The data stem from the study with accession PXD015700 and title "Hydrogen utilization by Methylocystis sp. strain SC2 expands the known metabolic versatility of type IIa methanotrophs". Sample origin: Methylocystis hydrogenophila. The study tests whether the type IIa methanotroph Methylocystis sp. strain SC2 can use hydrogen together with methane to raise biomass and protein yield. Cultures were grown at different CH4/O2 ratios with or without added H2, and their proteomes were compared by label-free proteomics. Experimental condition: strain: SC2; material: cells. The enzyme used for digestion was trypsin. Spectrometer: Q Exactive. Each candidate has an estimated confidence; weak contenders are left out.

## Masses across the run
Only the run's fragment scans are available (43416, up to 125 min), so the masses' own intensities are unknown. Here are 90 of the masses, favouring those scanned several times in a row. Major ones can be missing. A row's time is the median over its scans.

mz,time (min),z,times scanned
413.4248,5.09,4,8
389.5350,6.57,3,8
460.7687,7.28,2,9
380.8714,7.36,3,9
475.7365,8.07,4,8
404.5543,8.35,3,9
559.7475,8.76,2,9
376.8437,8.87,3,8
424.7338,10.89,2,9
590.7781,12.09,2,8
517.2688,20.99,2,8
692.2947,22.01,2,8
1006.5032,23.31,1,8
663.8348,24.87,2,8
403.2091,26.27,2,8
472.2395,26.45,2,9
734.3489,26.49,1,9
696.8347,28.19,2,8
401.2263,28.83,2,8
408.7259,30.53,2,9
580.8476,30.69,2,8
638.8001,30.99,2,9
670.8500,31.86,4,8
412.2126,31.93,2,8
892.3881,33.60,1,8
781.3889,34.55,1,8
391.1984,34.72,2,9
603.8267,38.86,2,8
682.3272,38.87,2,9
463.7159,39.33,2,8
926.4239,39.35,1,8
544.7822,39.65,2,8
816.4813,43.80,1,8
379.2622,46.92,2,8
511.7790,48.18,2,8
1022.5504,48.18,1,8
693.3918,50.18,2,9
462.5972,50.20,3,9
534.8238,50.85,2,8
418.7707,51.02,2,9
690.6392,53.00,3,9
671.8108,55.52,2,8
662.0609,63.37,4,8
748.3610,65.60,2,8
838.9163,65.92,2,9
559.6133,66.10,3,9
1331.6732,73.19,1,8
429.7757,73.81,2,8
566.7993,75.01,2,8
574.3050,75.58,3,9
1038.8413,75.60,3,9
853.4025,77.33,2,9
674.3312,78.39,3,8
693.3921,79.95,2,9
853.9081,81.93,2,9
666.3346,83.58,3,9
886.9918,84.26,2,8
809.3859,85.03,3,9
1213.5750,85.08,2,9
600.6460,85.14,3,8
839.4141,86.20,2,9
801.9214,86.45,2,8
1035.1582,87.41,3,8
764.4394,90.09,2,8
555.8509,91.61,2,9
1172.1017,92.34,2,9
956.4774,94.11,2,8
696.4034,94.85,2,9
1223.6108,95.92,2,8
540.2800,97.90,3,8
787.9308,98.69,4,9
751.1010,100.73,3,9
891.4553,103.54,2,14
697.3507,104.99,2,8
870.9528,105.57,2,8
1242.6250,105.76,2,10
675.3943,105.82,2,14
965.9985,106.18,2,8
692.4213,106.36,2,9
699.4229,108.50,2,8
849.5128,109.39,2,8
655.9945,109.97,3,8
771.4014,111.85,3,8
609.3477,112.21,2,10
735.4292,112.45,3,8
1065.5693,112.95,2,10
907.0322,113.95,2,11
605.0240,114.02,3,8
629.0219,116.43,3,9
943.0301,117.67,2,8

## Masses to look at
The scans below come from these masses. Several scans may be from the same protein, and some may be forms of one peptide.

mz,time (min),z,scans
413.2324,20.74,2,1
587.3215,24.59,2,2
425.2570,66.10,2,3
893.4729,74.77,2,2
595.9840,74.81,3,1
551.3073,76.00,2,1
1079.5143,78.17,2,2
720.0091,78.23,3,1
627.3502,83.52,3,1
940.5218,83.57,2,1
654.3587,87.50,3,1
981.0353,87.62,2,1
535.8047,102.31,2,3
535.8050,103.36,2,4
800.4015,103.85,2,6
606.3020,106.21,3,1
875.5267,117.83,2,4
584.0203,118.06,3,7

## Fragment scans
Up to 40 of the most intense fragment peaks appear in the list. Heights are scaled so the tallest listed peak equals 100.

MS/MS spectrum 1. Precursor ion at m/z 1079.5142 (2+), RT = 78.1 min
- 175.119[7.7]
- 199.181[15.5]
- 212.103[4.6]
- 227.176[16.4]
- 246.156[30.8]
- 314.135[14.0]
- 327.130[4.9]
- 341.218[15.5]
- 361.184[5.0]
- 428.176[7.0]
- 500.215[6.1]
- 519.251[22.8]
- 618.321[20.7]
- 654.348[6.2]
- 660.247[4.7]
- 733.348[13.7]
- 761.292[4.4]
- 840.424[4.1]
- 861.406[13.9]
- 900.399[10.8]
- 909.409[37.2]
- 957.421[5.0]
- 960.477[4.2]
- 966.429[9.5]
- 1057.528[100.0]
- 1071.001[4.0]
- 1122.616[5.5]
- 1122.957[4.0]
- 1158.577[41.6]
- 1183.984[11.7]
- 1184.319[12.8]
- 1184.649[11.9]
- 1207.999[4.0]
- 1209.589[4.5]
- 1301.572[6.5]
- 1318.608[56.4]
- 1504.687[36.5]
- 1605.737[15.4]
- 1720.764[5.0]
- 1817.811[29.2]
Possible peptides:
- LLNPDTWC[Carbamidomethyl]TPVQDVGTDAR	very high
Protein: Cytochrome c domain-containing protein (F7D13_10705, A0ABX6EJY8, Methylocystis rosea)
Peak annotations:
1057.53: y10
1318.61: y12
1158.58: y11
909.41: y16++
1504.69: y13
246.16: y2
1817.81: y16
519.25: y5
618.32: y6
227.18: b2
199.18: a2
341.22: b3
1605.74: y14
314.14: PDT internal
861.41: y8
733.35: y7
900.40: y16-H2O++
966.43: y17++
175.12: y1
428.18: NPDT internal
1301.57: y12-NH3
654.35: b6
500.22: PDTW internal
361.18: y3
957.42: y17-H2O++
1720.76: y15
327.13: NPD internal
660.25: PDTWC[Carbamidomethyl] internal
212.10: NP internal
761.29: PDTWC[Carbamidomethyl]T internal
960.48: y9
840.42: b7
1071.00: precursor-NH3++

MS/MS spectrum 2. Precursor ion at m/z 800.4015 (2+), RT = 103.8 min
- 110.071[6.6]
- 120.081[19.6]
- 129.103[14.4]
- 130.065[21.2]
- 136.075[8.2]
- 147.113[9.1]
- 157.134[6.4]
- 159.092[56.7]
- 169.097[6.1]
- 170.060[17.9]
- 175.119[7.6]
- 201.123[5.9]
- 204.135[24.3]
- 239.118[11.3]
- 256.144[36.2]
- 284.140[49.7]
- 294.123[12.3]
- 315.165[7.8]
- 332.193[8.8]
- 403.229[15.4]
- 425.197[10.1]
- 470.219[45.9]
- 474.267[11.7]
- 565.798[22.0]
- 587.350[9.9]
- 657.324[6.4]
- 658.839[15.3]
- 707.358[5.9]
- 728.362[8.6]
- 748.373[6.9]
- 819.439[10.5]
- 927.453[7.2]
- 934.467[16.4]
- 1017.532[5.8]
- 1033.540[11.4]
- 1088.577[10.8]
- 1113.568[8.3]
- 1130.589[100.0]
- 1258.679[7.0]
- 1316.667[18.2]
Possible peptides:
- WPWPVDTMLAAQGK	very high
Protein: Cytochrome c domain-containing protein (F7D13_10705, A0ABX6EJY8, Methylocystis rosea)
Peak annotations:
1130.59: y11
159.09: Imm-W
284.14: b2
470.22: b3
256.14: a2
204.14: y2
565.80: y11++
1316.67: y12
934.47: y9
403.23: y4
658.84: y12++
129.10: y1-H2O
474.27: y5
1033.54: y10
819.44: y8
587.35: y6
147.11: y1
332.19: y3
1113.57: y11-NH3
315.17: y3-NH3
657.32: PVDTML internal
707.36: y13++

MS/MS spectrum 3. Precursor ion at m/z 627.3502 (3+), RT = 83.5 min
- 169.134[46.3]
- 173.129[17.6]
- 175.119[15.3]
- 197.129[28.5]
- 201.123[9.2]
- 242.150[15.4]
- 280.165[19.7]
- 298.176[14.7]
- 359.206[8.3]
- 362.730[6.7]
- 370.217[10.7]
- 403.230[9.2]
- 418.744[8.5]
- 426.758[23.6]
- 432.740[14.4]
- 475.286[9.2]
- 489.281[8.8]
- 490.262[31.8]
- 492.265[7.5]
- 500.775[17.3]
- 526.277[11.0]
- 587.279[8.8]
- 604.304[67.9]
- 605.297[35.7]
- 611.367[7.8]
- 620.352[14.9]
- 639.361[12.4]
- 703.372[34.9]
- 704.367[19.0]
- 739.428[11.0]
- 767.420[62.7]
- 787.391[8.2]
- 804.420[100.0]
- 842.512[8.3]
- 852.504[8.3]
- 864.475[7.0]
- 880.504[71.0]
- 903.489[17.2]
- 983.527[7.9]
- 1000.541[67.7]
Possible peptides:
- GAILQHFIPVTVNSVER	very high
Protein: a variant or close relative of Cytochrome c domain-containing protein (F7D13_10705, A0ABX6EJY8, Methylocystis rosea)
Peak annotations:
804.42: y7
880.50: b8
604.30: y5
1000.54: y9
767.42: b7
169.13: PV-CO internal
703.37: y6
490.26: y4
197.13: PV internal
280.17: PVT-H2O internal
173.13: VT-CO internal
500.78: y9++
903.49: y8
242.15: b3
175.12: y1
620.35: b6
298.18: PVT internal
526.28: LQHF internal
739.43: a7
403.23: y3
201.12: VT internal
587.28: y5-NH3
489.28: b9++
852.50: a8
787.39: y7-NH3
492.27: y9-NH3++

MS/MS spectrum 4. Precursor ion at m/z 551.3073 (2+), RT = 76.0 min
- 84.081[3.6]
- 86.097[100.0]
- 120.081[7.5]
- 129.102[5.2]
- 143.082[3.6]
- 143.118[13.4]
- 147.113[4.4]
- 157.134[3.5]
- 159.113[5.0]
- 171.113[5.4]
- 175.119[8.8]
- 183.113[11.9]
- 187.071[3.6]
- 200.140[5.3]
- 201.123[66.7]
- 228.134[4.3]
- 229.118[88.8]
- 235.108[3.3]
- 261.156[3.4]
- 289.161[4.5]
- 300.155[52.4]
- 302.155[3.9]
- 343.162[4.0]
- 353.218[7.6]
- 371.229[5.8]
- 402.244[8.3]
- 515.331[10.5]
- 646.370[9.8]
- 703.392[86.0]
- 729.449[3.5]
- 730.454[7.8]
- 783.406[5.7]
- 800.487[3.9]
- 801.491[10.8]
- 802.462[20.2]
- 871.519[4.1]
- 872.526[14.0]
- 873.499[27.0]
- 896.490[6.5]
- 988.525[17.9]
Possible peptides:
- IDAVGMILNR	very high
Protein: Cytochrome c domain-containing protein (F7D13_10705, A0ABX6EJY8, Methylocystis rosea)
Peak annotations:
86.10: Imm-L/I
229.12: b2
703.39: y6
201.12: a2
300.16: b3
873.50: y8
802.46: y7
988.53: y9
143.12: AV-CO internal
515.33: y4
646.37: y5
175.12: y1
402.24: y3
171.11: AV internal
200.14: LN-CO internal
289.16: y2
228.13: LN internal
343.16: DAVG internal
302.16: GMI internal
187.07: DA internal

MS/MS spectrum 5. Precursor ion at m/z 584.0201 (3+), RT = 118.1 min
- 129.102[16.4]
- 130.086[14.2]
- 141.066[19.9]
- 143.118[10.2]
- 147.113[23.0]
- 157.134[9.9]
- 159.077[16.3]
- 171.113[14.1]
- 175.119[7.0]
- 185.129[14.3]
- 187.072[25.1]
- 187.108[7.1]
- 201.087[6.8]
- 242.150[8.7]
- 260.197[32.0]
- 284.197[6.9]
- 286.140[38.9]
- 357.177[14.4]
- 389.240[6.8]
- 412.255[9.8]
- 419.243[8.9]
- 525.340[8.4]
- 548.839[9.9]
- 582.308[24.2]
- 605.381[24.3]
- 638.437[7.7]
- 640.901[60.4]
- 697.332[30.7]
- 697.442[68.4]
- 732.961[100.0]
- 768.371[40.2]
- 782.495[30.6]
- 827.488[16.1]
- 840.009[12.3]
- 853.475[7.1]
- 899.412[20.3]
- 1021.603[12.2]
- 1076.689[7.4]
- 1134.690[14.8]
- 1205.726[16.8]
Possible peptides:
- ADVALALLRPLVEELK	very high
Protein: a variant or close relative of Cytochrome c domain-containing protein (F7D13_10705, A0ABX6EJY8, Methylocystis rosea)
Peak annotations:
732.96: y13++
697.44: y12++
640.90: y11++
286.14: b3
260.20: y2
782.50: y14++
187.07: b2
605.38: y10++
147.11: y1
129.10: y1-H2O
159.08: a2
827.49: y7
357.18: b4
185.13: AL internal
130.09: y1-NH3
171.11: VA internal
840.01: y15++
143.12: VA-CO internal
157.13: AL-CO internal
548.84: y9++
284.20: VAL internal
389.24: y3

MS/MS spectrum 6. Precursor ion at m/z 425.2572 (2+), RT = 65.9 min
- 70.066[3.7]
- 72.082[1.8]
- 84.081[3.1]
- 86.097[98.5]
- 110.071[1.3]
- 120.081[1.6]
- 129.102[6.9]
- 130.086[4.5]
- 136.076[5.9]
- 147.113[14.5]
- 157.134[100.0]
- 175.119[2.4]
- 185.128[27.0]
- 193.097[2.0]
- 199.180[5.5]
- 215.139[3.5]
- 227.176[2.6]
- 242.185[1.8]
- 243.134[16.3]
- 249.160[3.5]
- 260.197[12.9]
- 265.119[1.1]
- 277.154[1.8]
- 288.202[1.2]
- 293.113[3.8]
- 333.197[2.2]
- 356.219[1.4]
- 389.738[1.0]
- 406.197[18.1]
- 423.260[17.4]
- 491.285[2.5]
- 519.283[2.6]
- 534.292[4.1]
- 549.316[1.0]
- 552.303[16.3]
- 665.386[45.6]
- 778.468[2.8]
Possible peptides:
- ALLEYLK	very high
Protein: Cytochrome c domain-containing protein (F7D13_10705, A0ABX6EJY8, Methylocystis rosea)
Peak annotations:
157.13: a2
86.10: Imm-L/I
665.39: y5
185.13: b2
406.20: LEY internal
423.26: y3
243.13: LE internal
552.30: y4
147.11: y1
260.20: y2
129.10: y1-H2O
136.08: Imm-Y
199.18: LL-CO internal
130.09: y1-NH3
534.29: y4-H2O
293.11: EY internal
249.16: YL-CO internal
215.14: LE-CO internal
84.08: Imm-K-NH3
778.47: y6
519.28: LLEY internal
227.18: LL internal
333.20: y5++
242.19: y2-H2O
277.15: YL internal
356.22: LLE internal
265.12: EY-CO internal
389.74: y6++

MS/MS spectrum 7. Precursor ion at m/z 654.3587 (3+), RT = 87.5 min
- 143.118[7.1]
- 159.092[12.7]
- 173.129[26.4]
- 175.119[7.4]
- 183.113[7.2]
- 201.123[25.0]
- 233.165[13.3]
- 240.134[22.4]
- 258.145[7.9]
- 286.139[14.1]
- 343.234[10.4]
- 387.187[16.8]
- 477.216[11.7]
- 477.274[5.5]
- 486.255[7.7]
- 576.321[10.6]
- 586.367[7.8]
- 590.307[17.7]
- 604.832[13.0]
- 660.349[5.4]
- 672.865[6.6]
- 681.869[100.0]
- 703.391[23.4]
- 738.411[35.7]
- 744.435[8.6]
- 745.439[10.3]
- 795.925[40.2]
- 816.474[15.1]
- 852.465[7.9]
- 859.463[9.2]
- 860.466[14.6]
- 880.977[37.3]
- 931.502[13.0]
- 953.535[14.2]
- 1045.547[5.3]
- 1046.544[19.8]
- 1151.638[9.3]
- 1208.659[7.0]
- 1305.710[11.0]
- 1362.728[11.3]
Possible peptides:
- VTGLDIGPGPTHIILGNMR	very high
Protein: Cytochrome c domain-containing protein (F7D13_10705, A0ABX6EJY8, Methylocystis rosea)
Peak annotations:
681.87: y13++
795.93: y15++
880.98: y17++
738.41: y14++
173.13: a2
201.12: b2
703.39: y6
240.13: b3-H2O
590.31: y5
387.19: TGLD internal
816.47: y7
953.54: y8
286.14: GLD internal
604.83: y11++
931.50: y18++
1362.73: y13
1305.71: y12
576.32: y10++
1151.64: y10
258.15: b3
852.47: y16++
486.26: b5
175.12: y1
183.11: b2-H2O
1208.66: y11
672.87: y13-H2O++
477.27: y8++

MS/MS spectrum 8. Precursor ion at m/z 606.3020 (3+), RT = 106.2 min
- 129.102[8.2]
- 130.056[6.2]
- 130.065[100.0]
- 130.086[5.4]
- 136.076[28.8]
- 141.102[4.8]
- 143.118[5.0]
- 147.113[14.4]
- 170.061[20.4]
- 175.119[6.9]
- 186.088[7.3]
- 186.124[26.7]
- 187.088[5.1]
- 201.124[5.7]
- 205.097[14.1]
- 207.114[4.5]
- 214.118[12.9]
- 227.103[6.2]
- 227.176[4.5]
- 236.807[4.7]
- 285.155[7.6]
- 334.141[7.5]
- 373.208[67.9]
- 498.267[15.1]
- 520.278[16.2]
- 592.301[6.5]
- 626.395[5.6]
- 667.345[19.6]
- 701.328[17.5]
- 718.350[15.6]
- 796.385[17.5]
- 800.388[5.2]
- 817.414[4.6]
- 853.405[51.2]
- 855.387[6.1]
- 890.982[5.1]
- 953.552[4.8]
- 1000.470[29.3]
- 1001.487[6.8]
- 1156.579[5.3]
Possible peptides:
- NVGQVYGVFGEFFPEK	very high
Protein: Cytochrome c domain-containing protein (F7D13_10705, A0ABX6EJY8, Methylocystis rosea)
Peak annotations:
373.21: y3
853.41: y7
1000.47: y8
136.08: Imm-Y
186.12: a2
667.35: y5
796.39: y6
701.33: b7-NH3
520.28: y4
718.35: b7
498.27: b5
147.11: y1
205.10: FG internal
214.12: b2
129.10: y1-H2O
285.16: VGQ internal
334.14: FGE internal
186.09: GQ internal
227.10: PE internal
130.09: y1-NH3
1156.58: y10
800.39: b8-NH3
817.41: b8

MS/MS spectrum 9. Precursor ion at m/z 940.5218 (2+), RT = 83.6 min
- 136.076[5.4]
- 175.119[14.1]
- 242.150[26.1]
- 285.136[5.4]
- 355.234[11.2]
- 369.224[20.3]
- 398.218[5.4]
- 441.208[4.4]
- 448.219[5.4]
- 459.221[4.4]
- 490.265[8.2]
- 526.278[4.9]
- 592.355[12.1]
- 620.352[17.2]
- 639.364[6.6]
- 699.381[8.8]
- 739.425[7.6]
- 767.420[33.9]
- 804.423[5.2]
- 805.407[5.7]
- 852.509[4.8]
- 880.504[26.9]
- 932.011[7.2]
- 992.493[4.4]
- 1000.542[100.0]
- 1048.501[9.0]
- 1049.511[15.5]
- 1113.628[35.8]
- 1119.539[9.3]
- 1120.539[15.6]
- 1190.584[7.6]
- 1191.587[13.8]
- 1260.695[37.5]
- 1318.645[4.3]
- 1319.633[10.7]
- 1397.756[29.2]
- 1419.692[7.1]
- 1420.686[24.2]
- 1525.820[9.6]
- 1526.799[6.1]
Same neutral mass as scan 3, in a different charge state and at about the same time. The peaks in common include scan 3's b3, b6, b7, b8, y1, y4, y7 and y9.
Possible peptides:
- GAILQHFIPVTVNSVER	very high
Protein: a variant or close relative of Cytochrome c domain-containing protein (F7D13_10705, A0ABX6EJY8, Methylocystis rosea)
Peak annotations:
1000.54: y9
1260.70: y11
1113.63: y10
767.42: b7
1397.76: y12
880.50: b8
242.15: b3
620.35: b6
175.12: y1
592.36: a6
355.23: b4
1525.82: y13
699.38: y12++
490.27: y4
739.43: a7
932.01: precursor-NH3++
398.22: HFI internal
285.14: HF internal
804.42: y7
526.28: LQHF internal
852.51: a8

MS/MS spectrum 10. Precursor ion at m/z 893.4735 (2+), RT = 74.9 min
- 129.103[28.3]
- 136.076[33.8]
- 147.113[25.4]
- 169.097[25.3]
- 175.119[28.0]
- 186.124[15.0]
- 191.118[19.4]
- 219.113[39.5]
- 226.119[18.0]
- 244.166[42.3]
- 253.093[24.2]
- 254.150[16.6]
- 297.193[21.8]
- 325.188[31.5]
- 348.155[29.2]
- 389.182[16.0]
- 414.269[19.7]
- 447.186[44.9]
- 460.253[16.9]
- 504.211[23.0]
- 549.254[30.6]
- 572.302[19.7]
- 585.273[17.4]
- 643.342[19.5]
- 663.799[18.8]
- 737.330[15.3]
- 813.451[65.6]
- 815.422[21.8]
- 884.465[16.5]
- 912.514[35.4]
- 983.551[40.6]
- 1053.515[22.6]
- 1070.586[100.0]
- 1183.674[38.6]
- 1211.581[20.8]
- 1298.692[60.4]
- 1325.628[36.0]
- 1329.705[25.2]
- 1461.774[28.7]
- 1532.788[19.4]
Possible peptides:
- VGPAYDISAVGLAAEQPK	very high
Protein: Cytochrome c domain-containing protein (F7D13_10705, A0ABX6EJY8, Methylocystis rosea)
Peak annotations:
1070.59: y11
813.45: y8
1298.69: y13
447.19: PAYD internal
244.17: y2
983.55: y10
1183.67: y12
912.51: y9
136.08: Imm-Y
325.19: b4
1461.77: y14
129.10: a2
147.11: y1
169.10: PA internal
297.19: a4
815.42: y16++
572.30: y5
643.34: y6
1532.79: y15
226.12: QP internal
585.27: b6-H2O
254.15: b3
884.47: precursor-H2O++
389.18: GPAY internal

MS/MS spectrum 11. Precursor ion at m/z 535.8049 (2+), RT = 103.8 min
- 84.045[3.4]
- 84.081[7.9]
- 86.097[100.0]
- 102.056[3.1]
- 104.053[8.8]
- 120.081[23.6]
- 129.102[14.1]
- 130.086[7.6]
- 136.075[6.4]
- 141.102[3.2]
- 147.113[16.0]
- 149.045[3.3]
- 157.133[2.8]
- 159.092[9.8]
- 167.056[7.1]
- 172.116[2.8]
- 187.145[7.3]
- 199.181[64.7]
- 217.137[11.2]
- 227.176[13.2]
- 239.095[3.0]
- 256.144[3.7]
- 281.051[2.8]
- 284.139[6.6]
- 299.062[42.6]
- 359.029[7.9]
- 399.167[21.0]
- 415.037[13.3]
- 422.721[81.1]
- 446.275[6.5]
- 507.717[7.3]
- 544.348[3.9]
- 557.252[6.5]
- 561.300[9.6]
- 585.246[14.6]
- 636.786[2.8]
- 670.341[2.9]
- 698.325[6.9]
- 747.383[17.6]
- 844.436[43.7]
Possible peptides:
- LIPWDWIK	very high
Protein: Cytochrome c domain-containing protein (F7D13_10705, A0ABX6EJY8, Methylocystis rosea)
Peak annotations:
86.10: Imm-L/I
422.72: y6++
199.18: a2
844.44: y6
399.17: PWD internal
747.38: y5
147.11: y1
585.25: PWDW internal
129.10: y1-H2O
227.18: b2
159.09: Imm-W
561.30: y4
84.08: Imm-K-NH3
130.09: y1-NH3
284.14: PW internal
446.28: y3
256.14: PW-CO internal

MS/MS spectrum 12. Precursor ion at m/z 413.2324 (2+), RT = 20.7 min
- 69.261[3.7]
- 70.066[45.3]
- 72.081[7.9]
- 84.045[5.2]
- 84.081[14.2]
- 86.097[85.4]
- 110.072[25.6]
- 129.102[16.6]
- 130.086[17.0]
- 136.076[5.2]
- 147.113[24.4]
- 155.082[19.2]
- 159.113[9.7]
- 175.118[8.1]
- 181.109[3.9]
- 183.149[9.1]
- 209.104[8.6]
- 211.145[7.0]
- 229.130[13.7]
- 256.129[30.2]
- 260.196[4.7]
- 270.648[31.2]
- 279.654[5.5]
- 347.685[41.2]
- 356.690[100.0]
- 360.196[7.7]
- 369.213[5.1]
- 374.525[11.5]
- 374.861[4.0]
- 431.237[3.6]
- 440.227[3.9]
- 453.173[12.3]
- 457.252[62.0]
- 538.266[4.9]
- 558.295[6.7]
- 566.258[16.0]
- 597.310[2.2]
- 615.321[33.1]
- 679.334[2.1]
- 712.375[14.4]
Possible peptides:
- IPGTPGAGR	very high
Protein: Cytochrome c domain-containing protein (F7D13_10705, A0ABX6EJY8, Methylocystis rosea)
Peak annotations:
356.69: y8++
86.10: Imm-L/I
457.25: y5
70.07: Imm-P
347.69: y8-H2O++
615.32: y7
270.65: y6-H2O++
256.13: PGT internal
155.08: PG internal
712.38: y8
229.13: y5++
183.15: a2
175.12: y1
360.20: y4
211.15: b2
558.30: y6
279.65: y6++
369.21: b4
440.23: y5-NH3
597.31: y7-H2O

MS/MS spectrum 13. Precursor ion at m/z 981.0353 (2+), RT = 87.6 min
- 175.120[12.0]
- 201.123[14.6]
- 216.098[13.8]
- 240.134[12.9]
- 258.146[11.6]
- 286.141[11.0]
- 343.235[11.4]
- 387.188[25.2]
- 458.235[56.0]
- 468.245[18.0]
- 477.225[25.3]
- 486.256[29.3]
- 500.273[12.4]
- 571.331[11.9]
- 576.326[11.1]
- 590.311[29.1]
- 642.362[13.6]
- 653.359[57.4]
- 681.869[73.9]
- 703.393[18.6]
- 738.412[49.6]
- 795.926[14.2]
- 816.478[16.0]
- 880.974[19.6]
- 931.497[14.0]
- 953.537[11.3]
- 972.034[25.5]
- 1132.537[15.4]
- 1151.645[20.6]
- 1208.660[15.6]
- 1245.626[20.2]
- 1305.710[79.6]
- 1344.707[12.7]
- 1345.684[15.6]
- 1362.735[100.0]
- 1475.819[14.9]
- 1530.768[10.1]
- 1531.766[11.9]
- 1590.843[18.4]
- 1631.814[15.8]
Same neutral mass as scan 7, in a different charge state and at about the same time. Recurring here: that scan's y11, y12, y13, y13++, y14++, y15++, y17++ and y18++.
Possible peptides:
- VTGLDIGPGPTHIILGNMR	very high
Protein: Cytochrome c domain-containing protein (F7D13_10705, A0ABX6EJY8, Methylocystis rosea)
Peak annotations:
1362.74: y13
1305.71: y12
681.87: y13++
653.36: y12++
738.41: y14++
486.26: b5
590.31: y5
972.03: precursor-H2O++
477.23: y4
387.19: TGLD internal
1151.65: y10
880.97: y17++
703.39: y6
1590.84: y15
468.25: b5-H2O
816.48: y7
1208.66: y11
1475.82: y14
201.12: b2
795.93: y15++
931.50: y18++
240.13: b3-H2O
175.12: y1
258.15: b3
953.54: y8
576.33: y10++
286.14: GLD internal

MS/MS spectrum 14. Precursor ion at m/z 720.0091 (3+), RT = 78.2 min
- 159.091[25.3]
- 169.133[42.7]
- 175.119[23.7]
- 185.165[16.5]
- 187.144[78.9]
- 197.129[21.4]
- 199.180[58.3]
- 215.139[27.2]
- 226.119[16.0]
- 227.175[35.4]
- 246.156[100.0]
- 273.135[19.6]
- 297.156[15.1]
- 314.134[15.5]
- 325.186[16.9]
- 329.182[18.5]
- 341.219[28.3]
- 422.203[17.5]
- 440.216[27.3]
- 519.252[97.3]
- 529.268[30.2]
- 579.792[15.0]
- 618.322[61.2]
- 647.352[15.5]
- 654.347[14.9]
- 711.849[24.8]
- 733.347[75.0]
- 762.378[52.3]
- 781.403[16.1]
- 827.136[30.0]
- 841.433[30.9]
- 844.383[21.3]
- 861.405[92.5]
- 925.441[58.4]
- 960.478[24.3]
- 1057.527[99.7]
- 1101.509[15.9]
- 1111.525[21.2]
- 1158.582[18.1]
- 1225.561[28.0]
The same neutral mass as scan 1, in a different charge state and at about the same time. Shared peaks include that scan's y2, y5, y6, y7, y8, y9, y10 and y11.
Possible peptides:
- LLNPDTWC[Carbamidomethyl]TPVQDVGTDAR	very high
Protein: Cytochrome c domain-containing protein (F7D13_10705, A0ABX6EJY8, Methylocystis rosea)
Peak annotations:
246.16: y2
1057.53: y10
519.25: y5
861.41: y8
733.35: y7
618.32: y6
199.18: a2
169.13: PV-CO internal
227.18: b2
529.27: y10++
341.22: b3
440.22: LNPD internal
159.09: Imm-W
960.48: y9
175.12: y1
197.13: PV internal
844.38: y8-NH3
1158.58: y11
422.20: y8-H2O++
325.19: LNP internal
1101.51: b9
314.13: PDT internal
579.79: y11++
654.35: b6

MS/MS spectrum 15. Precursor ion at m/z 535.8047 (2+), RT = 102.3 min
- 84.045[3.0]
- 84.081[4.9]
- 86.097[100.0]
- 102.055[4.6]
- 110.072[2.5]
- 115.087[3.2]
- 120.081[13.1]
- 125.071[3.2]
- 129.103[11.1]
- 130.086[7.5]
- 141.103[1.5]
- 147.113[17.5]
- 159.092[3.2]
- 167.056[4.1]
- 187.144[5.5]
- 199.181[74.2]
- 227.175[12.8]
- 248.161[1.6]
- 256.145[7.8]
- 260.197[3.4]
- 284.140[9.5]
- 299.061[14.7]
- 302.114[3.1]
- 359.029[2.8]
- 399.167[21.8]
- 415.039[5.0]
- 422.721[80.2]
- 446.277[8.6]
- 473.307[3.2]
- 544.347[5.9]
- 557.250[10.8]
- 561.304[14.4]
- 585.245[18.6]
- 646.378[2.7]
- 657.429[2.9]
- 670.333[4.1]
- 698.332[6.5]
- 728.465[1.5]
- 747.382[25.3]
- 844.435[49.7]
Same precursor as scan 11, but 2 min earlier. Shared peaks include that scan's b2, y1, y3, y4, y5, y6 and y6++.
Possible peptides:
- LIPWDWIK	very high
Protein: Cytochrome c domain-containing protein (F7D13_10705, A0ABX6EJY8, Methylocystis rosea)
Peak annotations:
86.10: Imm-L/I
422.72: y6++
199.18: a2
844.44: y6
747.38: y5
399.17: PWD internal
585.25: PWDW internal
147.11: y1
561.30: y4
227.18: b2
129.10: y1-H2O
284.14: PW internal
446.28: y3
256.15: PW-CO internal
130.09: y1-NH3
698.33: PWDWI internal
84.08: Imm-K-NH3
260.20: y2
159.09: Imm-W
302.11: WD internal
Probable second peptide in the scan: GGEAATIEFAIAGLGVK (3+, m/z 535.29): y5 473.31, y6 544.35, y7 657.43, y8 728.47

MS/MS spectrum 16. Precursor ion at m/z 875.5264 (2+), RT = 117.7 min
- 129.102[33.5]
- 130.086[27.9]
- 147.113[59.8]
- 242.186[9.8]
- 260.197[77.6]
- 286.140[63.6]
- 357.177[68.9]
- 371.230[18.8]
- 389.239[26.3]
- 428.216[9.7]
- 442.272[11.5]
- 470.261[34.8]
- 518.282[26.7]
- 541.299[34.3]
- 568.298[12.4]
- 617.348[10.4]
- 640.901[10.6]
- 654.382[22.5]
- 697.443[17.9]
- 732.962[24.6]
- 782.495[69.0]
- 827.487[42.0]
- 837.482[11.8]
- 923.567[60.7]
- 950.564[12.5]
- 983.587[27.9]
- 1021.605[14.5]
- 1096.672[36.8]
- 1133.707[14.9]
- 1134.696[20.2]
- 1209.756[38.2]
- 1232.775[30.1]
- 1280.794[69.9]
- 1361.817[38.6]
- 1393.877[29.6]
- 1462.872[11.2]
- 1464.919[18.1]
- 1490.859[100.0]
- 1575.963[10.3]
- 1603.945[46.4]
Same neutral mass as scan 5, in a different charge state and at about the same time. The peaks in common include that scan's y1, y2, y3, y7, y11++, y12++, y13++ and y14++.
Possible peptides:
- ADVALALLRPLVEELK	very high
Protein: a variant or close relative of Cytochrome c domain-containing protein (F7D13_10705, A0ABX6EJY8, Methylocystis rosea)
Peak annotations:
1490.86: b14
260.20: y2
1280.79: y11
782.50: y14++
357.18: b4
286.14: b3
923.57: b9
147.11: y1
1603.95: b15
827.49: y7
1361.82: b13
1209.76: y10
1096.67: y9
470.26: b5
541.30: b6
129.10: y1-H2O
1232.78: b12
1393.88: y12
983.59: y8
130.09: y1-NH3
518.28: y4
389.24: y3
732.96: y13++
654.38: b7
371.23: y3-H2O
1464.92: y13
697.44: y12++
1133.71: b11
568.30: PLVEE internal
1462.87: a14
640.90: y11++
617.35: y5
242.19: y2-H2O

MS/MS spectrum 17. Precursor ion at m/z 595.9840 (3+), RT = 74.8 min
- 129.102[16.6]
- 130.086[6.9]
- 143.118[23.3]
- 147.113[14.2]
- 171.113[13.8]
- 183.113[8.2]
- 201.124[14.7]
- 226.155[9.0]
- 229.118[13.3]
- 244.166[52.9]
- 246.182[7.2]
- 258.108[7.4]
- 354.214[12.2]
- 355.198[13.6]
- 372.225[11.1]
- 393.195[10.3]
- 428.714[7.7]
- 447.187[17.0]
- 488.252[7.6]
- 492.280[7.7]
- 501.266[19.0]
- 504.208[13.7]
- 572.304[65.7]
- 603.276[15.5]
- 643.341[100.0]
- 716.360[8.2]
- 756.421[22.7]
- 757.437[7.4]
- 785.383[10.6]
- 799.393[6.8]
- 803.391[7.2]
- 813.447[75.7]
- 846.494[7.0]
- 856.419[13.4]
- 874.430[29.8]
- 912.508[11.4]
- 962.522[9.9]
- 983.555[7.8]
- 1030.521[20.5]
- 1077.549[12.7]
Same neutral mass as scan 10, at another charge and at about the same time. Shared peaks include scan 10's y1, y2, y5, y6, y8, y9 and y10.
Possible peptides:
- VGPAYDISAVGLAAEQPK	very high
Protein: Cytochrome c domain-containing protein (F7D13_10705, A0ABX6EJY8, Methylocystis rosea)
Peak annotations:
643.34: y6
813.45: y8
572.30: y5
244.17: y2
874.43: b9
143.12: AV-CO internal
756.42: y7
1030.52: b11
501.27: y4
447.19: PAYD internal
129.10: a2
603.28: b6
201.12: IS internal
147.11: y1
171.11: AV internal
355.20: y3-NH3
856.42: b9-H2O
229.12: DI internal
354.21: y3-H2O
912.51: y9
372.23: y3
785.38: b8-H2O
226.16: a3
716.36: b7
183.11: IS-H2O internal
983.56: y10
492.28: y10++
488.25: b5
258.11: EQ internal
803.39: b8
130.09: y1-NH3

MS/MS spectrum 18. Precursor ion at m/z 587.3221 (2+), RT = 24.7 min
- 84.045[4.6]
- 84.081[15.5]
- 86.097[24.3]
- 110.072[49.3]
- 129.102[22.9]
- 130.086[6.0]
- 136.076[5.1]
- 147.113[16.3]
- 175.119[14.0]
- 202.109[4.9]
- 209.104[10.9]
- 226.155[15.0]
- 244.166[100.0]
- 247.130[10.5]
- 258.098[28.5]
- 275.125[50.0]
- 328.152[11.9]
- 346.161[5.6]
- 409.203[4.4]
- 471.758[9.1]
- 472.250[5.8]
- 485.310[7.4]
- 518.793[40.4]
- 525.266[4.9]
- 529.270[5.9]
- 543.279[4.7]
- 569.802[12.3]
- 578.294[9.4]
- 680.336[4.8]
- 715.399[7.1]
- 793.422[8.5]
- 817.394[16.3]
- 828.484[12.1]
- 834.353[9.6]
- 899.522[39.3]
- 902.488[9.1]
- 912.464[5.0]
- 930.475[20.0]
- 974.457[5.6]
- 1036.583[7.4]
Possible peptides:
- HHAITEAGLPK	very high
Protein: Cytochrome c domain-containing protein (F7D13_10705, A0ABX6EJY8, Methylocystis rosea)
Peak annotations:
244.17: y2
275.13: b2
110.07: Imm-H
518.79: y10++
899.52: y9
86.10: Imm-L/I
129.10: y1-H2O
930.48: b9
147.11: y1
817.39: b8
84.08: Imm-K-NH3
226.16: y2-H2O
828.48: y8
328.15: b3-H2O
209.10: HA internal
247.13: a2
902.49: a9
1036.58: y10
485.31: y5
715.40: y7
130.09: y1-NH3
346.16: b3
912.46: b9-H2O
84.05: Imm-E-H2O
409.20: b8++

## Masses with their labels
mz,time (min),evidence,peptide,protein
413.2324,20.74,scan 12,IPGTPGAGR,Cytochrome c domain-containing protein (A0ABX6EJY8)
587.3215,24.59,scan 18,HHAITEAGLPK,Cytochrome c domain-containing protein (A0ABX6EJY8)
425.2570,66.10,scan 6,ALLEYLK,Cytochrome c domain-containing protein (A0ABX6EJY8)
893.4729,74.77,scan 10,VGPAYDISAVGLAAEQPK,Cytochrome c domain-containing protein (A0ABX6EJY8)
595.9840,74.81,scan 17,VGPAYDISAVGLAAEQPK,Cytochrome c domain-containing protein (A0ABX6EJY8)
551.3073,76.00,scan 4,IDAVGMILNR,Cytochrome c domain-containing protein (A0ABX6EJY8)
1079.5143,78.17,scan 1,LLNPDTWC[Carbamidomethyl]TPVQDVGTDAR,Cytochrome c domain-containing protein (A0ABX6EJY8)
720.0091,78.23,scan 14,LLNPDTWC[Carbamidomethyl]TPVQDVGTDAR,Cytochrome c domain-containing protein (A0ABX6EJY8)
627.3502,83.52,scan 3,GAILQHFIPVTVNSVER,a variant or close relative of Cytochrome c domain-containing protein (A0ABX6EJY8)
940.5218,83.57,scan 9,GAILQHFIPVTVNSVER,a variant or close relative of Cytochrome c domain-containing protein (A0ABX6EJY8)
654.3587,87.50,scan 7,VTGLDIGPGPTHIILGNMR,Cytochrome c domain-containing protein (A0ABX6EJY8)
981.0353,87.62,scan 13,VTGLDIGPGPTHIILGNMR,Cytochrome c domain-containing protein (A0ABX6EJY8)
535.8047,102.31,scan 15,LIPWDWIK,Cytochrome c domain-containing protein (A0ABX6EJY8)
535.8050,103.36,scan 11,LIPWDWIK,Cytochrome c domain-containing protein (A0ABX6EJY8)
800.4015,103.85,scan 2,WPWPVDTMLAAQGK,Cytochrome c domain-containing protein (A0ABX6EJY8)
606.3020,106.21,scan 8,NVGQVYGVFGEFFPEK,Cytochrome c domain-containing protein (A0ABX6EJY8)
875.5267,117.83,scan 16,ADVALALLRPLVEELK,a variant or close relative of Cytochrome c domain-containing protein (A0ABX6EJY8)
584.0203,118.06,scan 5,ADVALALLRPLVEELK,a variant or close relative of Cytochrome c domain-containing protein (A0ABX6EJY8)

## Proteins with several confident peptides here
- Scans 1, 2, 3, 4, 5, 6, 7, 8, 9, 10, 11, 12, 13, 14, 15, 16, 17 and 18: 12 peptides of Cytochrome c domain-containing protein (F7D13_10705, A0ABX6EJY8, Methylocystis rosea) or of its close relatives.